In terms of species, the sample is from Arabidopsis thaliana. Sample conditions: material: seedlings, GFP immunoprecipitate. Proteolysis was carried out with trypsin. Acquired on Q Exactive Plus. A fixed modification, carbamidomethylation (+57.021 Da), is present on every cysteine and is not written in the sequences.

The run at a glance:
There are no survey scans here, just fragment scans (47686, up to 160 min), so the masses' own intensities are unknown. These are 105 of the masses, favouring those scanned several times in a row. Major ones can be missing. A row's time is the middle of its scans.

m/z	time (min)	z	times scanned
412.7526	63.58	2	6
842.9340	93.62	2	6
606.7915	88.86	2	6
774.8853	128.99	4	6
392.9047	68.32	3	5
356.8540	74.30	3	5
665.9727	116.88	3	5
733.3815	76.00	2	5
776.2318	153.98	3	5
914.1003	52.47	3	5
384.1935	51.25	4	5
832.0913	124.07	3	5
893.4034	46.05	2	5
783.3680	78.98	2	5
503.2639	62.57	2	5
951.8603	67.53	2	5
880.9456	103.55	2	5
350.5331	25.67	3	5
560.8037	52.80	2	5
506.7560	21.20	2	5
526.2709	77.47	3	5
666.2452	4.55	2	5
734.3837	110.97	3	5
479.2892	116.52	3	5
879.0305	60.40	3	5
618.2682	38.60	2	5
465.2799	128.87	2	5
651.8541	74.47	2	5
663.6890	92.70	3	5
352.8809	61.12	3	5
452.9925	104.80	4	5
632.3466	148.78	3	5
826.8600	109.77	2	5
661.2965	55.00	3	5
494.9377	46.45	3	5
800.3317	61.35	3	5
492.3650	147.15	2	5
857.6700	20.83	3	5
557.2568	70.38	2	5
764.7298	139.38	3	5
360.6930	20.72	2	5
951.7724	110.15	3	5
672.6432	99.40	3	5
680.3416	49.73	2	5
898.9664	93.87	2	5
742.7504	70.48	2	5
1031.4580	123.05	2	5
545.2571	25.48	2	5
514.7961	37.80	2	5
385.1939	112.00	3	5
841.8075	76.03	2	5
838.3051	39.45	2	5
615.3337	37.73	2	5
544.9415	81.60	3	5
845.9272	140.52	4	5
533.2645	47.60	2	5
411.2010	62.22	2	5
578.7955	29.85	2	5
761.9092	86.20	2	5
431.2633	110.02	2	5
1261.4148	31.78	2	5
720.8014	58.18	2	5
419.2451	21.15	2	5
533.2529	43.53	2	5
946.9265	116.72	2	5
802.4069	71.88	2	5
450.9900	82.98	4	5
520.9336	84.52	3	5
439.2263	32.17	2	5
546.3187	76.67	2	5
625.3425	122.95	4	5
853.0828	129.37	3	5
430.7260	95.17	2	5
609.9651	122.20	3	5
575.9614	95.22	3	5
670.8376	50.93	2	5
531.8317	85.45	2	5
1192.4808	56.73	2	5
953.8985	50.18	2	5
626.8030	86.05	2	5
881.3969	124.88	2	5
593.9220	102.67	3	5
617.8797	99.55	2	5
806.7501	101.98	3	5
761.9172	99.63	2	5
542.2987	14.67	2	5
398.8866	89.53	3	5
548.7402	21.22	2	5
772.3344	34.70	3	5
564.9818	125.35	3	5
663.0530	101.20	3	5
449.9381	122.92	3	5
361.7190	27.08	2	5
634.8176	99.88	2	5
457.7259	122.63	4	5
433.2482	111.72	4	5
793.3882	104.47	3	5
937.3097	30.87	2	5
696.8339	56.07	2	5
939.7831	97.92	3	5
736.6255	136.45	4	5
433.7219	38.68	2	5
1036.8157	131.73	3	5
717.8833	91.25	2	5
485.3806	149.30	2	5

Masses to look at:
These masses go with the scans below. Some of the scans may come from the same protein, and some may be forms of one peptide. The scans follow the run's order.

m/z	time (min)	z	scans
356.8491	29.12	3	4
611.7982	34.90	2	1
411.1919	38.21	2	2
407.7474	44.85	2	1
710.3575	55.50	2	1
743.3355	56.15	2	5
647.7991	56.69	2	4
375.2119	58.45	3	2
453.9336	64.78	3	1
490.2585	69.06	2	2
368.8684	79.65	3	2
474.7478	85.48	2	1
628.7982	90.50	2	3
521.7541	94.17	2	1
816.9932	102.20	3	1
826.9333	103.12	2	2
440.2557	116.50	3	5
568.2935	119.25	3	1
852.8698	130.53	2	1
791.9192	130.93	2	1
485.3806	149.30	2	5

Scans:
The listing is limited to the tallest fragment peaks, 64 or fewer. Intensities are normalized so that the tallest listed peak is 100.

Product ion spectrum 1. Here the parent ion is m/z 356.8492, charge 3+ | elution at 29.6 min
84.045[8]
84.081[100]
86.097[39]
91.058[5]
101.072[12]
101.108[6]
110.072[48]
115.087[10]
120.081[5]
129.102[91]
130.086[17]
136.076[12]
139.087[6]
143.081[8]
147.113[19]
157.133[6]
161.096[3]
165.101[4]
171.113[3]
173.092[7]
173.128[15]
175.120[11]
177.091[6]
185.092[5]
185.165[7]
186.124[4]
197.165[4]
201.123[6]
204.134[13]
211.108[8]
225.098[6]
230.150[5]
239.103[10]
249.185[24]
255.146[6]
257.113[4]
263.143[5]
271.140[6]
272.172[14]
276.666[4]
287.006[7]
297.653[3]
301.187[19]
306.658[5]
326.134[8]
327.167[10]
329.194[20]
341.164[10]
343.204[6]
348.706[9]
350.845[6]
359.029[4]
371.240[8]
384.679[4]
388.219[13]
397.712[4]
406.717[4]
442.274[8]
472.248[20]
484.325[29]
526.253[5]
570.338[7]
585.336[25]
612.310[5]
Assignment: TFTSFPSPGK [75%]; alternatively something else [25%]
From: Protein PAT1 homolog 2 (PAT1H2, Q94C98), if the peptide is right
Fragment ions:
- 84.081: immonium K-17
- 129.102: y1-18
- 147.113: y1
- 301.187: y3
- 130.086: y1-17
- 388.219: y4
- 204.134: y2
- 350.845: prec-18^3+
- 101.108: immonium K
- 120.081: immonium F
- 186.124: y2-18

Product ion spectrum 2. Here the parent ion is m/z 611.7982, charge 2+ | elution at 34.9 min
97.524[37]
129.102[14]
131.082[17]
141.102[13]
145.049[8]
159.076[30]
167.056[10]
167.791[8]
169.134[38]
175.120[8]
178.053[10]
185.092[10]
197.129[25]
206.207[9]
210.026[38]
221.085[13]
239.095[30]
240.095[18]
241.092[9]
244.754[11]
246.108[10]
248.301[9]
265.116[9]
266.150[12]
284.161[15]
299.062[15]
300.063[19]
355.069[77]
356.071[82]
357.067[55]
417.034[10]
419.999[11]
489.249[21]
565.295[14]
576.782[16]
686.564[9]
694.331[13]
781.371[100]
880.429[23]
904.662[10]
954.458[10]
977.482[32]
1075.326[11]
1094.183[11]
Assignment: SASPVSESTTTR [99%]
From: Protein PAT1 homolog 2 (PAT1H2, Q94C98)
Fragment ions:
- 781.371: y7
- 977.482: y9
- 159.076: b2
- 880.429: y8
- 489.249: y9^2+
- 131.082: a2
- 284.161: int SPV
- 565.295: y5
- 694.331: y6
- 266.150: int SPV-18
- 246.108: b3
- 175.120: y1

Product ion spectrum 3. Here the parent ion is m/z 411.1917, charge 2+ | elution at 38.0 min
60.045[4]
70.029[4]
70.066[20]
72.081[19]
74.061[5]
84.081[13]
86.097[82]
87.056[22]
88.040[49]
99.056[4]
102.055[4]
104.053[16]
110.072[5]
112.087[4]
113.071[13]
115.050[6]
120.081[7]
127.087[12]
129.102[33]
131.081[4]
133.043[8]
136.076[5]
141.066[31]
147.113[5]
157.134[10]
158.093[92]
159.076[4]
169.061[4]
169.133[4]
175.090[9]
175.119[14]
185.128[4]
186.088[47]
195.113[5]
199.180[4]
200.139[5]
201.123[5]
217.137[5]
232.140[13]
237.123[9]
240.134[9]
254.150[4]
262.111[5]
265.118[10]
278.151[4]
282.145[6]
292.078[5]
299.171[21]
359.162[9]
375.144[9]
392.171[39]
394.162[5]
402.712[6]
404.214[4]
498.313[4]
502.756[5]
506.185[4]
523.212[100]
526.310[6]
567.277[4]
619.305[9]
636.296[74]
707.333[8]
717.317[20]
Assignment: NALMCGR [99%]
From: At4g22010 (SKS4, O65449)
Fragment ions:
- 523.212: y4
- 158.093: a2
- 86.097: immonium L/I
- 636.296: y5
- 186.088: b2
- 392.171: y3
- 87.056: a1
- 299.171: b3
- 104.053: immonium M
- 175.119: y1
- 232.140: y2
- 157.134: int AL-28
- 375.144: y3-17
- 133.043: immonium C(cam)
- 707.333: y6
- 282.145: b3-17
- 262.111: y4^2+
- 292.078: int MC
- 112.087: immonium R-17
- 169.061: b2-17
- 185.128: int AL
- 506.185: y4-17

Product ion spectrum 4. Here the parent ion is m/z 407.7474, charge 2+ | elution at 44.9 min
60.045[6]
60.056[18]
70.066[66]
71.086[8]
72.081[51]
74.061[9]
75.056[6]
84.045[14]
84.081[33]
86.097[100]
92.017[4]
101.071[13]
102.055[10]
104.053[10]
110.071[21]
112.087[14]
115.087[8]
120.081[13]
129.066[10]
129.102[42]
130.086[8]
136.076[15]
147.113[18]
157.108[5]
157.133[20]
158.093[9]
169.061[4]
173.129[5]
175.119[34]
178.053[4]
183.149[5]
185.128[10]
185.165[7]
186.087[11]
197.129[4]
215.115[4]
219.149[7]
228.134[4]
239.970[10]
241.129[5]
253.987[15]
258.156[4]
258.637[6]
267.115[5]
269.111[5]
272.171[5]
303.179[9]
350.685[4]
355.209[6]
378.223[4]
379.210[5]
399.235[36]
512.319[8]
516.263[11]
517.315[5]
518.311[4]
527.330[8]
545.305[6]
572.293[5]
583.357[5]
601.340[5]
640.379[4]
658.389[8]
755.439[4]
Assignment: RLLEAGR [98%]
From: At4g22010 (SKS4, O65449)
Fragment ions:
- 86.097: immonium L/I
- 399.235: prec-17^2+
- 175.119: y1
- 84.045: immonium E-18
- 112.087: immonium R-17
- 102.055: immonium E
- 158.093: y1-17
- 303.179: y3
- 658.389: y6
- 512.319: b4
- 545.305: y5
- 157.108: y1-18
- 583.357: b5
- 640.379: b6
- 215.115: y2-17

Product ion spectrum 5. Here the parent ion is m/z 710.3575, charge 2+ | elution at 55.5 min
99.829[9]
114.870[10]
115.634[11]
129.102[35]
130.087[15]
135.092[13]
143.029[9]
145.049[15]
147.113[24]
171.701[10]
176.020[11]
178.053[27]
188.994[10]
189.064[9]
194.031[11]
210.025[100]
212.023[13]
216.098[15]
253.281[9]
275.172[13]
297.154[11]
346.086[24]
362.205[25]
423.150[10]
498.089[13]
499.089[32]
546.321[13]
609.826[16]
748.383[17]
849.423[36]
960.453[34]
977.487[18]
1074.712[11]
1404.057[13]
Assignment: GGISQQTSDLASQK [99%]
From: Protein PAT1 homolog 2 (PAT1H2, Q94C98)
Fragment ions:
- 849.423: y8
- 129.102: y1-18
- 960.453: y9-17
- 362.205: y3
- 147.113: y1
- 977.487: y9
- 748.383: y7
- 130.087: y1-17
- 275.172: y2
- 546.321: y5
- 297.154: b4-18

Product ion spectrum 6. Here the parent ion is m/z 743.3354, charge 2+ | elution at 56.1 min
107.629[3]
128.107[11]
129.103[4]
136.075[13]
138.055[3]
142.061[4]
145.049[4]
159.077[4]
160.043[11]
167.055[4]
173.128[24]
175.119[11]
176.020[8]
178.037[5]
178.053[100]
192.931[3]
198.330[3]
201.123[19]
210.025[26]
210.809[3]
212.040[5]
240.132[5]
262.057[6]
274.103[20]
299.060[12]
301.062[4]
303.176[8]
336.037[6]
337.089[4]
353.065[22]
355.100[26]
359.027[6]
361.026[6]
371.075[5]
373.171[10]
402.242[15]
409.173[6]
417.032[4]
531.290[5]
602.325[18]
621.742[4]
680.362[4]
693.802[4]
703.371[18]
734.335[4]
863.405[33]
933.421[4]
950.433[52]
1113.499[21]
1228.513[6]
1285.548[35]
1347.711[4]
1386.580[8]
Assignment: VTGDYSCTAEVQR [99%]
From: Probable pectin methylesterase CGR2 (CGR2, Q9M2Y6)
Fragment ions:
- 950.433: y8
- 1285.548: y11
- 863.405: y7
- 173.128: a2
- 1113.499: y9
- 274.103: int TGD
- 201.123: b2
- 602.325: y5
- 703.371: y6
- 402.242: y3
- 136.075: immonium Y
- 175.119: y1
- 373.171: b4
- 303.176: y2
- 1386.580: y12
- 1228.513: y10
- 531.290: y4
- 240.132: b3-18
- 734.335: prec-18^2+
- 933.421: y8-17
- 693.802: y12^2+
- 159.077: int TG

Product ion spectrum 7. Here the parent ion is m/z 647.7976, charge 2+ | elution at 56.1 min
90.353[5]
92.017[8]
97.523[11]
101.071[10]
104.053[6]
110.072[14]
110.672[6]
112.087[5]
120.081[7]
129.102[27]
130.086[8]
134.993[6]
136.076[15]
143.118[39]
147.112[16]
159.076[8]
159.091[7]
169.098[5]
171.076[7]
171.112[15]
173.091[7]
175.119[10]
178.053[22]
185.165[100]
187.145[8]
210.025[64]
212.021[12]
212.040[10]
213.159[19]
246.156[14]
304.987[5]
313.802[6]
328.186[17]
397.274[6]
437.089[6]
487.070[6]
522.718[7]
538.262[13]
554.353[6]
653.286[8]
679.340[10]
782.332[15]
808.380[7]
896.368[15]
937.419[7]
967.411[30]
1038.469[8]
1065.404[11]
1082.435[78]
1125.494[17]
Assignment: LVDANEDYEAR [99%]
From: Splicing factor SF3a60 homolog (ATO, Q9FG01)
Fragment ions:
- 185.165: a2
- 1082.435: y9
- 967.411: y8
- 213.159: b2
- 328.186: b3
- 782.332: y6
- 896.368: y7
- 136.076: immonium Y
- 246.156: y2
- 538.262: y4
- 1065.404: y9-17
- 175.119: y1
- 653.286: y5
- 112.087: immonium R-17

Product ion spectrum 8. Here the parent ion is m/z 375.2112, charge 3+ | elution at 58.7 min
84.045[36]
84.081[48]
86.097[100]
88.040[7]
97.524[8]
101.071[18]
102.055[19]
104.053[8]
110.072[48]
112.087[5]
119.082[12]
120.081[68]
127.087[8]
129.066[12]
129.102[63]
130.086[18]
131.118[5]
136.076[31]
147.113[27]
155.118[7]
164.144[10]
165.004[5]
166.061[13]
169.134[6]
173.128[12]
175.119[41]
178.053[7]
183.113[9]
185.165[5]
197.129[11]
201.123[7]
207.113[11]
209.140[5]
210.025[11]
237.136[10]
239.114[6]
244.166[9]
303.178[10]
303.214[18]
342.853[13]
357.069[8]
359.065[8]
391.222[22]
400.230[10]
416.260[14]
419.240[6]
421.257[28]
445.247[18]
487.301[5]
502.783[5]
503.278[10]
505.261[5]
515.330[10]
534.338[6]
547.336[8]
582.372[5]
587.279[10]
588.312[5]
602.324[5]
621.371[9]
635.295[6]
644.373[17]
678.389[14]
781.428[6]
Assignment: TQIHEVLQR [99%]
From: V-type proton ATPase subunit a1 (VHA-a1, Q8RWZ7)
Fragment ions:
- 86.097: immonium L/I
- 110.072: immonium H
- 175.119: y1
- 84.045: immonium E-18
- 391.222: y6^2+
- 102.055: immonium E
- 101.071: immonium Q
- 644.373: y5
- 416.260: y3
- 503.278: y8-17^2+
- 303.178: y2
- 515.330: y4
- 781.428: y6
- 502.783: y8-18^2+
- 112.087: immonium R-17

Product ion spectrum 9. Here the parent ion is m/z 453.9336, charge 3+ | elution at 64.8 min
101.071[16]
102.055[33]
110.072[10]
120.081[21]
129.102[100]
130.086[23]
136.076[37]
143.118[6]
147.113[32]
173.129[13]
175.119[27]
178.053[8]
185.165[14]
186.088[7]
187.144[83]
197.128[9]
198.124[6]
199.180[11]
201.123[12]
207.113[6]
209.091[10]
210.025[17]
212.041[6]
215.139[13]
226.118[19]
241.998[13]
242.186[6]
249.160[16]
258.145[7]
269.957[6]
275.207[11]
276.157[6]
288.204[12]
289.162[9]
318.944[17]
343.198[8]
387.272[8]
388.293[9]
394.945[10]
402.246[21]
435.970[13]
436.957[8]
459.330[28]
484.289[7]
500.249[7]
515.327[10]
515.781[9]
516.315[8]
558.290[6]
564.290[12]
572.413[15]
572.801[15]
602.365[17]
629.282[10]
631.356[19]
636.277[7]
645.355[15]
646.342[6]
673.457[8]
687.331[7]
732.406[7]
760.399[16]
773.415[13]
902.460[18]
Assignment: DKVTNETIALKK [99%]
From: Cyclin-dependent kinase A-1 (CDKA-1, P24100)
Fragment ions:
- 129.102: y1-18
- 102.055: immonium E
- 147.113: y1
- 459.330: y4
- 130.086: y1-17
- 226.118: b2-18
- 572.413: y5
- 275.207: y2
- 388.293: y3
- 343.198: b3
- 673.457: y6
- 687.331: b6
- 558.290: b5

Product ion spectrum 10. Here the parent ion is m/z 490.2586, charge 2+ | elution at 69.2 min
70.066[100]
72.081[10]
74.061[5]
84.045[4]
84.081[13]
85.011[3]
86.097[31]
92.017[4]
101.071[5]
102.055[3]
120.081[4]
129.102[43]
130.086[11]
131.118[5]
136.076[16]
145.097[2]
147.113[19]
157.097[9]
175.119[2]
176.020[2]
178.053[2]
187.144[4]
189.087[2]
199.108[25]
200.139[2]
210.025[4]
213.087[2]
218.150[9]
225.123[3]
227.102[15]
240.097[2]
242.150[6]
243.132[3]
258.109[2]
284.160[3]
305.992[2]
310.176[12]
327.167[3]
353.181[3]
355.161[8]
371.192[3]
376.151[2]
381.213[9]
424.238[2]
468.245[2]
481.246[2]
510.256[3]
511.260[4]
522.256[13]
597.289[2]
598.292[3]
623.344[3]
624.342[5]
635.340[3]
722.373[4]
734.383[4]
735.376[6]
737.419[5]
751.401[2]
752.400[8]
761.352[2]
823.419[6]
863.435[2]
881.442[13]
Assignment: GVTSLPDYK [99%]
From: Cyclin-dependent kinase A-1 (CDKA-1, P24100)
Fragment ions:
- 70.066: immonium P
- 129.102: a2
- 86.097: immonium L/I
- 147.113: y1
- 136.076: immonium Y
- 522.256: y4
- 84.081: immonium K-17
- 310.176: y2
- 130.086: y1-17
- 72.081: immonium V
- 157.097: b2
- 823.419: y7
- 74.061: immonium T
- 722.373: y6
- 327.167: b4-18
- 635.340: y5
- 213.087: int PD
- 376.151: int PDY
- 189.087: int TS

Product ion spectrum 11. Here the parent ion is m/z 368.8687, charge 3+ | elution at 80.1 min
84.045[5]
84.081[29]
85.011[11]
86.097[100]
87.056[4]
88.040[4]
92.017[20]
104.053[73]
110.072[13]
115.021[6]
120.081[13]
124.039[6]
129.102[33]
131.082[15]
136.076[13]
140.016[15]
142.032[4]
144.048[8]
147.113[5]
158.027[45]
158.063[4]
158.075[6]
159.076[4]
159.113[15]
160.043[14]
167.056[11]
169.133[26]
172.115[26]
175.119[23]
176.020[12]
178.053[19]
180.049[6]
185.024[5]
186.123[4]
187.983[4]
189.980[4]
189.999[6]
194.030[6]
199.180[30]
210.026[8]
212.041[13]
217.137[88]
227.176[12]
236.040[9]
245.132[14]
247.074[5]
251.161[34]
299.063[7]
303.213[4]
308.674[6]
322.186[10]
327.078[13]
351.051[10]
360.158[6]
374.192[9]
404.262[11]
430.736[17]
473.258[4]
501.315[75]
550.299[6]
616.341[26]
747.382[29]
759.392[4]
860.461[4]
Assignment: MLLMDPTKR [99%]
From: Cyclin-dependent kinase A-1 (CDKA-1, P24100)
Fragment ions:
- 86.097: immonium L/I
- 217.137: a2
- 501.315: y4
- 104.053: immonium M
- 251.161: y4^2+
- 199.180: int LL-28
- 747.382: y6
- 84.081: immonium K-17
- 616.341: y5
- 175.119: y1
- 430.736: y7^2+
- 245.132: b2
- 227.176: int LL
- 404.262: y3
- 374.192: y6^2+
- 308.674: y5^2+
- 360.158: int LMD
- 247.074: int MD
- 860.461: y7
- 303.213: y2
- 88.040: immonium D

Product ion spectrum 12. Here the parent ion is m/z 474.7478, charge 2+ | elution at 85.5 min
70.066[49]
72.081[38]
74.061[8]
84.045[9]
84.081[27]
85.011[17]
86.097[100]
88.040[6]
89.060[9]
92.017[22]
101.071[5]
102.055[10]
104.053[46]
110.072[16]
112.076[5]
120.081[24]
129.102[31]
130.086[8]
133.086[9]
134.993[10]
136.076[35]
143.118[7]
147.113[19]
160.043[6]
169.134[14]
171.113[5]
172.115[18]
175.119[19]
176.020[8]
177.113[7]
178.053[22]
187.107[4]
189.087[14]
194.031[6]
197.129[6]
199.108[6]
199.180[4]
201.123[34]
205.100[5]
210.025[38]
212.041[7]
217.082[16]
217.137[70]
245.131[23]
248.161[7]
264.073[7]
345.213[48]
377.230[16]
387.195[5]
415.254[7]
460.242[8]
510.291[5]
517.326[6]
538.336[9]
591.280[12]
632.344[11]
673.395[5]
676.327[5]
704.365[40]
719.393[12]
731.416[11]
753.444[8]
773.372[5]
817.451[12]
Compared with scan 11, this peptide measures about 156.10 Da lighter. Recurring here: scan 11's b2. Shifted by that mass: that scan's y2 to 147.113 (y1 here), y3 to 248.161 (y2 here), y4 to 345.213 (y3 here), y5 to 460.242 (y4 here), y6 to 591.280 (y5 here).
Assignment: MLLMDPTK [99%]
From: Cyclin-dependent kinase A-1 (CDKA-1, P24100)
Fragment ions:
- 86.097: immonium L/I
- 217.137: a2
- 70.066: immonium P
- 345.213: y3
- 104.053: immonium M
- 704.365: y6
- 129.102: y1-18
- 84.081: immonium K-17
- 245.131: b2
- 147.113: y1
- 591.280: y5
- 817.451: y7
- 74.061: immonium T
- 130.086: y1-17
- 460.242: y4
- 248.161: y2
- 88.040: immonium D
- 199.108: int PT
- 171.113: int PT-28

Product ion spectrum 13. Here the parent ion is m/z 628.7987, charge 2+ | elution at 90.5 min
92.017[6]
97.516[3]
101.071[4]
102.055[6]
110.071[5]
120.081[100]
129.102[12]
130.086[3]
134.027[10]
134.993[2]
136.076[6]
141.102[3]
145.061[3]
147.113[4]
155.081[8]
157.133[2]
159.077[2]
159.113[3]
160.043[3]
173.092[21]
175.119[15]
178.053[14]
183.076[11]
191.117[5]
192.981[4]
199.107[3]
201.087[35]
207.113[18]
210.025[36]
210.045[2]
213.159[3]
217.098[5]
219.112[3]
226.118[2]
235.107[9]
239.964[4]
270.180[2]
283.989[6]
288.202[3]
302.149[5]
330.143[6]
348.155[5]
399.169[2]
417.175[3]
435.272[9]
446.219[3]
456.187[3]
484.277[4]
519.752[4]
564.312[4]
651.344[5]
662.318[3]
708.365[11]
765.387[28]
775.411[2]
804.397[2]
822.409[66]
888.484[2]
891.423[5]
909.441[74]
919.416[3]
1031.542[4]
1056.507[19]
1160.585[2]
Assignment: EAFSGGGSEFLR [99%]
From: 15.7 kDa heat shock protein, peroxisomal (HSP15.7, Q9FHQ3)
Fragment ions:
- 120.081: immonium F
- 909.441: y9
- 822.409: y8
- 201.087: b2
- 765.387: y7
- 173.092: a2
- 1056.507: y10
- 207.113: int FS-28
- 175.119: y1
- 708.365: y6
- 183.076: b2-18
- 235.107: int FS
- 435.272: y3
- 102.055: a1
- 330.143: b3-18
- 348.155: b3
- 891.423: y9-18
- 651.344: y5
- 191.117: int AF-28
- 217.098: int FS-18
- 564.312: y4
- 519.752: y10-18^2+
- 417.175: b4-18
- 219.112: int AF
- 288.202: y2
- 145.061: int SG
- 446.219: y9-18^2+
- 804.397: y8-18

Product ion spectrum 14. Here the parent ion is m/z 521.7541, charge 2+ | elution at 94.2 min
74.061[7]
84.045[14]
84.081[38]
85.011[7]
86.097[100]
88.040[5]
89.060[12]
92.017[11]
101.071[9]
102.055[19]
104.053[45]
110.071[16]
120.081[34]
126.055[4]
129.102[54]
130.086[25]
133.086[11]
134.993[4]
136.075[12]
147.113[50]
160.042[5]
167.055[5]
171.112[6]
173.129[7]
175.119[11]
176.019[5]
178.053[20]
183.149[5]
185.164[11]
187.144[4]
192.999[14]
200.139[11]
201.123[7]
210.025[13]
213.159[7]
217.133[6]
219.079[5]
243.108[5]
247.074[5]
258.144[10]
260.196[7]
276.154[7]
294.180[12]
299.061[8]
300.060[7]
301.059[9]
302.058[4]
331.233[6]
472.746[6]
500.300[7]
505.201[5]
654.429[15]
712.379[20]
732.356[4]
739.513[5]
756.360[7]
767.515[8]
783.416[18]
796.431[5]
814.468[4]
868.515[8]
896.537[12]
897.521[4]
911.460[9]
Assignment: MDNQFIFK [95%]
From: NADH dehydrogenase [ubiquinone] iron-sulfur protein 3 (NAD9, Q95748)
Fragment ions:
- 86.097: immonium L/I
- 129.102: y1-18
- 147.113: y1
- 104.053: immonium M
- 84.081: immonium K-17
- 120.081: immonium F
- 130.086: y1-17
- 84.045: immonium Q-17
- 294.180: y2
- 911.460: y7
- 101.071: immonium Q
- 796.431: y6
- 247.074: b2
- 505.201: int DNQF
- 219.079: a2
- 88.040: immonium D

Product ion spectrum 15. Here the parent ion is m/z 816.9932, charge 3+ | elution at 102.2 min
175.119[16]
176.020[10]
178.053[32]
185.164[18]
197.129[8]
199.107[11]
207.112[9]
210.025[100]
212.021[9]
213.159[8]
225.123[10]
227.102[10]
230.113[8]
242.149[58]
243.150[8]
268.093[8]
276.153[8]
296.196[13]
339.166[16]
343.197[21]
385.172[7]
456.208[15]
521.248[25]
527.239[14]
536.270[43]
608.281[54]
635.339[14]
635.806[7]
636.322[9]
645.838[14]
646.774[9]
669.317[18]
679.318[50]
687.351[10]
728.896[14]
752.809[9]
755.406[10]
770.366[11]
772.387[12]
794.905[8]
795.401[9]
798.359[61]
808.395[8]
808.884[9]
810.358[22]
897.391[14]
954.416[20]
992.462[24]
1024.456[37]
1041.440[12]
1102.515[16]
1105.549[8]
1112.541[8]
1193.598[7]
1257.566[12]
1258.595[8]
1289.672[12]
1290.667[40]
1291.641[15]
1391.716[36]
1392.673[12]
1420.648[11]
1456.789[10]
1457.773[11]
Assignment: no confident match

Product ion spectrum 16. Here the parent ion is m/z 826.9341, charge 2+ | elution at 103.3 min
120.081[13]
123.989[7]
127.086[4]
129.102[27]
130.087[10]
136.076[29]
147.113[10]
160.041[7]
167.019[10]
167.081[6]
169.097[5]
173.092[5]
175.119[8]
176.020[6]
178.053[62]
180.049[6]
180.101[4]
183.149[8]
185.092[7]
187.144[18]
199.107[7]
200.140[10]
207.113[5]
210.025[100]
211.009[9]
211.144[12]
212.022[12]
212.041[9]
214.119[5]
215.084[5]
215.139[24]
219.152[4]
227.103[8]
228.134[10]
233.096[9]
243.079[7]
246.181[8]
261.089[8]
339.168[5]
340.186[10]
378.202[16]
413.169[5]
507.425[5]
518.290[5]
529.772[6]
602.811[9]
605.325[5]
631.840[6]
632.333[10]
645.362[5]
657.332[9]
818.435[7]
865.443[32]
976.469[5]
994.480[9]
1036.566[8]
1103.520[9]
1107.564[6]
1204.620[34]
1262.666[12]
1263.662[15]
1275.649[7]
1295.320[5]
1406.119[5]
Assignment: TLYAPIEPYSSGNLK [99%]
From: Proline iminopeptidase (PIP, P93732)
Fragment ions:
- 1204.620: y11
- 865.443: y8
- 136.076: immonium Y
- 129.102: y1-18
- 215.139: b2
- 187.144: a2
- 378.202: b3
- 340.186: int PIE
- 147.113: y1
- 130.087: y1-17
- 994.480: y9
- 602.811: y11^2+
- 1275.649: y12
- 1107.564: y10
- 518.290: y5
- 976.469: y9-18
- 605.325: y6

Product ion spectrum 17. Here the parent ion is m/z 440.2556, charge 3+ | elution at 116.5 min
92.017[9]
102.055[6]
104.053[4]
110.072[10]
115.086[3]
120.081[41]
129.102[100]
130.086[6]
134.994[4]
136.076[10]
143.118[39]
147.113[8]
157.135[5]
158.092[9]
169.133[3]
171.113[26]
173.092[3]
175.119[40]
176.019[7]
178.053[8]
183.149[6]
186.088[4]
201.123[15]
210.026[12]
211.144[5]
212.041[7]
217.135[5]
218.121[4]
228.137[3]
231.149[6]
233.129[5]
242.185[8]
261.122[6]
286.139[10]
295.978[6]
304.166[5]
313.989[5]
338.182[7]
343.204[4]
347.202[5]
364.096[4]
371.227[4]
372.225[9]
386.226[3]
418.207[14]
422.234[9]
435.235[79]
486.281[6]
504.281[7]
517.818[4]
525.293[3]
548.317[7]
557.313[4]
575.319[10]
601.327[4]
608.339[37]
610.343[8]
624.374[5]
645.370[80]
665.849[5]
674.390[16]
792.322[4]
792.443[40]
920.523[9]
Assignment: VADIKFPLPYR [99%]
From: Probable pectin methylesterase CGR2 (CGR2, Q9M2Y6) (or a close relative)
Fragment ions:
- 645.370: y5
- 435.235: y3
- 120.081: immonium F
- 792.443: y6
- 175.119: y1
- 143.118: a2
- 171.113: b2
- 674.390: b6
- 418.207: y3-17
- 136.076: immonium Y
- 286.139: b3
- 158.092: y1-17
- 610.343: y10^2+
- 242.185: int IK
- 548.317: y4
- 504.281: int DIKF
- 338.182: y2
- 261.122: int PY
- 183.149: int PL-28
- 211.144: int PL
- 233.129: int PY-28
- 218.121: y3^2+
- 386.226: b7^2+

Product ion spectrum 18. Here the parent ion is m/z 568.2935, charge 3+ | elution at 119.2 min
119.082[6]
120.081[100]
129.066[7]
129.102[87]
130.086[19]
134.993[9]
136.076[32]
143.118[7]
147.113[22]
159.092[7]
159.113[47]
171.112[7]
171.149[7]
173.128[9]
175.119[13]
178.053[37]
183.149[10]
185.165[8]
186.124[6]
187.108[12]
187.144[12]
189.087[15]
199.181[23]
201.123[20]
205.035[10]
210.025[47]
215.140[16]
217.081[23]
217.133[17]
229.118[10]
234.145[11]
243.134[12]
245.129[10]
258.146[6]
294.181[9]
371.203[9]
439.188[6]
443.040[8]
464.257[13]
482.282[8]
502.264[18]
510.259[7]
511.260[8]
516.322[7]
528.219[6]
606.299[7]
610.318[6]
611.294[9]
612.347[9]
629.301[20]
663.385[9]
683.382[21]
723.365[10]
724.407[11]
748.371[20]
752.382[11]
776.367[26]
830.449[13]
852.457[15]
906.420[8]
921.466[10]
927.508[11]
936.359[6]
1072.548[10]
Assignment: RVGDGGSFPFAGALHSK [99%]
From: Probable pectin methylesterase CGR2 (CGR2, Q9M2Y6)
Fragment ions:
- 120.081: b2-17^2+
- 129.102: y1-18
- 776.367: b8
- 147.113: y1
- 683.382: y7
- 748.371: a8
- 629.301: b7
- 130.086: y1-17
- 830.449: y8
- 464.257: y9^2+
- 927.508: y9
- 234.145: y2
- 611.294: b7-18
- 612.347: y6
- 371.203: y3

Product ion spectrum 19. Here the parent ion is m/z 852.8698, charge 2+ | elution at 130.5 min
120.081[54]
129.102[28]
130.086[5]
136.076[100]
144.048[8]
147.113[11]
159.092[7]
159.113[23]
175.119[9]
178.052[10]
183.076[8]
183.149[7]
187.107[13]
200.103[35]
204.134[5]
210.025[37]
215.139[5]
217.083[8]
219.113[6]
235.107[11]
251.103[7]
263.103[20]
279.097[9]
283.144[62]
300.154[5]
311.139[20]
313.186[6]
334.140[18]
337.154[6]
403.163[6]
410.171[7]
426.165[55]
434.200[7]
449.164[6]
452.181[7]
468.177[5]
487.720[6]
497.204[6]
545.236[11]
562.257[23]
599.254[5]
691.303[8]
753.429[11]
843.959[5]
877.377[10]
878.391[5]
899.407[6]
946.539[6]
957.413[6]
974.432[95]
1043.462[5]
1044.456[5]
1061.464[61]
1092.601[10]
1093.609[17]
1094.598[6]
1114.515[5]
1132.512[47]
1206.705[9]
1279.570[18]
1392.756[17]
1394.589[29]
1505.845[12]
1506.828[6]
Assignment: YFDFASPWEQRSDG [99%]
From: NADH dehydrogenase [ubiquinone] iron-sulfur protein 3 (NAD9, Q95748)
Fragment ions:
- 136.076: immonium Y
- 974.432: y8
- 283.144: a2
- 1061.464: y9
- 426.165: b3
- 120.081: immonium F
- 1394.589: y12
- 562.257: y5
- 263.103: int FD
- 311.139: b2
- 334.140: int DFA
- 1279.570: y11
- 235.107: int FD-28
- 545.236: y5-17
- 877.377: y7
- 691.303: y6
- 410.171: int FDF
- 434.200: y4
- 159.092: immonium W
- 487.720: y8^2+
- 219.113: int FA
- 957.413: y8-17
- 1043.462: y9-18

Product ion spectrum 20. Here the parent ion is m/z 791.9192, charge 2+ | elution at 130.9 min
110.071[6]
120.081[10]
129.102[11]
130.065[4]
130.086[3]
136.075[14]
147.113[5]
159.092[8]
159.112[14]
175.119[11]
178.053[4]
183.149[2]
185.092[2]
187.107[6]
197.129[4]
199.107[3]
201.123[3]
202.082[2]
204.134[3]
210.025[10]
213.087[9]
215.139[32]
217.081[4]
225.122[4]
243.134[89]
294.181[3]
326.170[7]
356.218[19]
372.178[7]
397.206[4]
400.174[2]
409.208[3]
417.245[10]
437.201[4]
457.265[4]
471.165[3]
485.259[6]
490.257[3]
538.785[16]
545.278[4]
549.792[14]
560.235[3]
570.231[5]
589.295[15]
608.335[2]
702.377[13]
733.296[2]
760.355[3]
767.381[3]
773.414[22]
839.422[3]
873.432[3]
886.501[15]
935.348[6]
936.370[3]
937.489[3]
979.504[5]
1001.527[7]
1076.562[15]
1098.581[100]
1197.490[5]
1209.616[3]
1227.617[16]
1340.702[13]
Assignment: LEIEPDIALGDLER [99%]
From: V-type proton ATPase subunit a1 (VHA-a1, Q8RWZ7)
Fragment ions:
- 1098.581: y10
- 243.134: b2
- 215.139: a2
- 773.414: y7
- 356.218: b3
- 1227.617: y11
- 886.501: y8
- 589.295: y5
- 549.792: y10^2+
- 702.377: y6
- 1340.702: y12
- 175.119: y1
- 417.245: y3
- 213.087: int PD
- 1001.527: y9
- 326.170: int PDI
- 372.178: int EIE
- 485.259: b4
- 225.122: b2-18
- 457.265: a4
- 397.206: int PDIA
- 1209.616: y11-18
- 185.092: int PD-28
Looks chimeric with: MDSHVYSDYVVPPSYDSLLGK, charge 3, m/z 791.37; its peaks: y1 147.113, y2 204.134, b4 471.165, b5 570.231, b6 733.296, y9 979.504, y10 1076.562, b10 1197.490

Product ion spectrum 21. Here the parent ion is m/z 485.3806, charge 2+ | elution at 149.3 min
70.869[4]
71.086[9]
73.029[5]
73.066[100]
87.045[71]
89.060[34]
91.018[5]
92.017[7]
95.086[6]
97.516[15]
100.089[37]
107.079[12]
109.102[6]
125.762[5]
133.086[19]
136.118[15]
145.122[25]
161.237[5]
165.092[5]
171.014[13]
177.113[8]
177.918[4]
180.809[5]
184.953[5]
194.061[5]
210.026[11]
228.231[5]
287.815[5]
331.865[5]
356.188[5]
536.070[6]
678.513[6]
Assignment: not identified

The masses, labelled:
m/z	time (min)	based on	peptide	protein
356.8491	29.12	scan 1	TFTSFPSPGK (uncertain)	PAT1H2, if the peptide is right
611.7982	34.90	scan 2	SASPVSESTTTR	PAT1H2
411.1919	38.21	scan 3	NALMCGR	SKS4
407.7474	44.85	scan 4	RLLEAGR	SKS4
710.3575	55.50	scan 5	GGISQQTSDLASQK	PAT1H2
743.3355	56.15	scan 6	VTGDYSCTAEVQR	CGR2
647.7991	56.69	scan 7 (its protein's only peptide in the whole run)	LVDANEDYEAR	ATO (rests on one peptide)
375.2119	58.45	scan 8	TQIHEVLQR	VHA-a1
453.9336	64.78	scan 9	DKVTNETIALKK	CDKA-1
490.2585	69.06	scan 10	GVTSLPDYK	CDKA-1
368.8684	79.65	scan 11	MLLMDPTKR	CDKA-1
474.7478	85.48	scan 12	MLLMDPTK	CDKA-1
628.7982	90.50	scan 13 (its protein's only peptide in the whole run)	EAFSGGGSEFLR	HSP15.7 (rests on one peptide)
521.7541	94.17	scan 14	MDNQFIFK	NAD9
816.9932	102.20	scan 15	unknown	-
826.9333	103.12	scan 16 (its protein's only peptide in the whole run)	TLYAPIEPYSSGNLK	PIP (rests on one peptide)
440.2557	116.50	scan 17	VADIKFPLPYR	CGR2 (or a close relative)
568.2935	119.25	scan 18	RVGDGGSFPFAGALHSK	CGR2
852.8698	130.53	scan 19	YFDFASPWEQRSDG	NAD9
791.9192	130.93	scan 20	LEIEPDIALGDLER	VHA-a1
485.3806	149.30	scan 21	unknown	-

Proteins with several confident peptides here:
- Scans 2 and 5: 2 peptides of Protein PAT1 homolog 2 (PAT1H2, Q94C98). These scans cover residues 354-367 and 761-772 of its 787 residues. Scan 1 may belong here too.
- Scans 3 and 4: 2 peptides of At4g22010 (SKS4, O65449). These scans cover residues 176-182 and 526-532 of its 541 residues.
- Scans 6, 17 and 18: 3 peptides of Probable pectin methylesterase CGR2 (CGR2, Q9M2Y6). These scans cover residues 11-27, 66-78 and 142-152 of its 261 residues. 1 of the peptides could also come from a close relative.
- Scans 8 and 20: 2 peptides of V-type proton ATPase subunit a1 (VHA-a1, Q8RWZ7). These scans cover residues 92-105 and 353-361 of its 817 residues.
- Scans 9, 10, 11 and 12: 4 peptides of Cyclin-dependent kinase A-1 (CDKA-1, P24100). These scans cover residues 23-34, 230-238 and 267-275 of its 294 residues.
- Scans 14 and 19: 2 peptides of NADH dehydrogenase [ubiquinone] iron-sulfur protein 3 (NAD9, Q95748). These scans cover residues 1-8 and 177-190 of its 190 residues.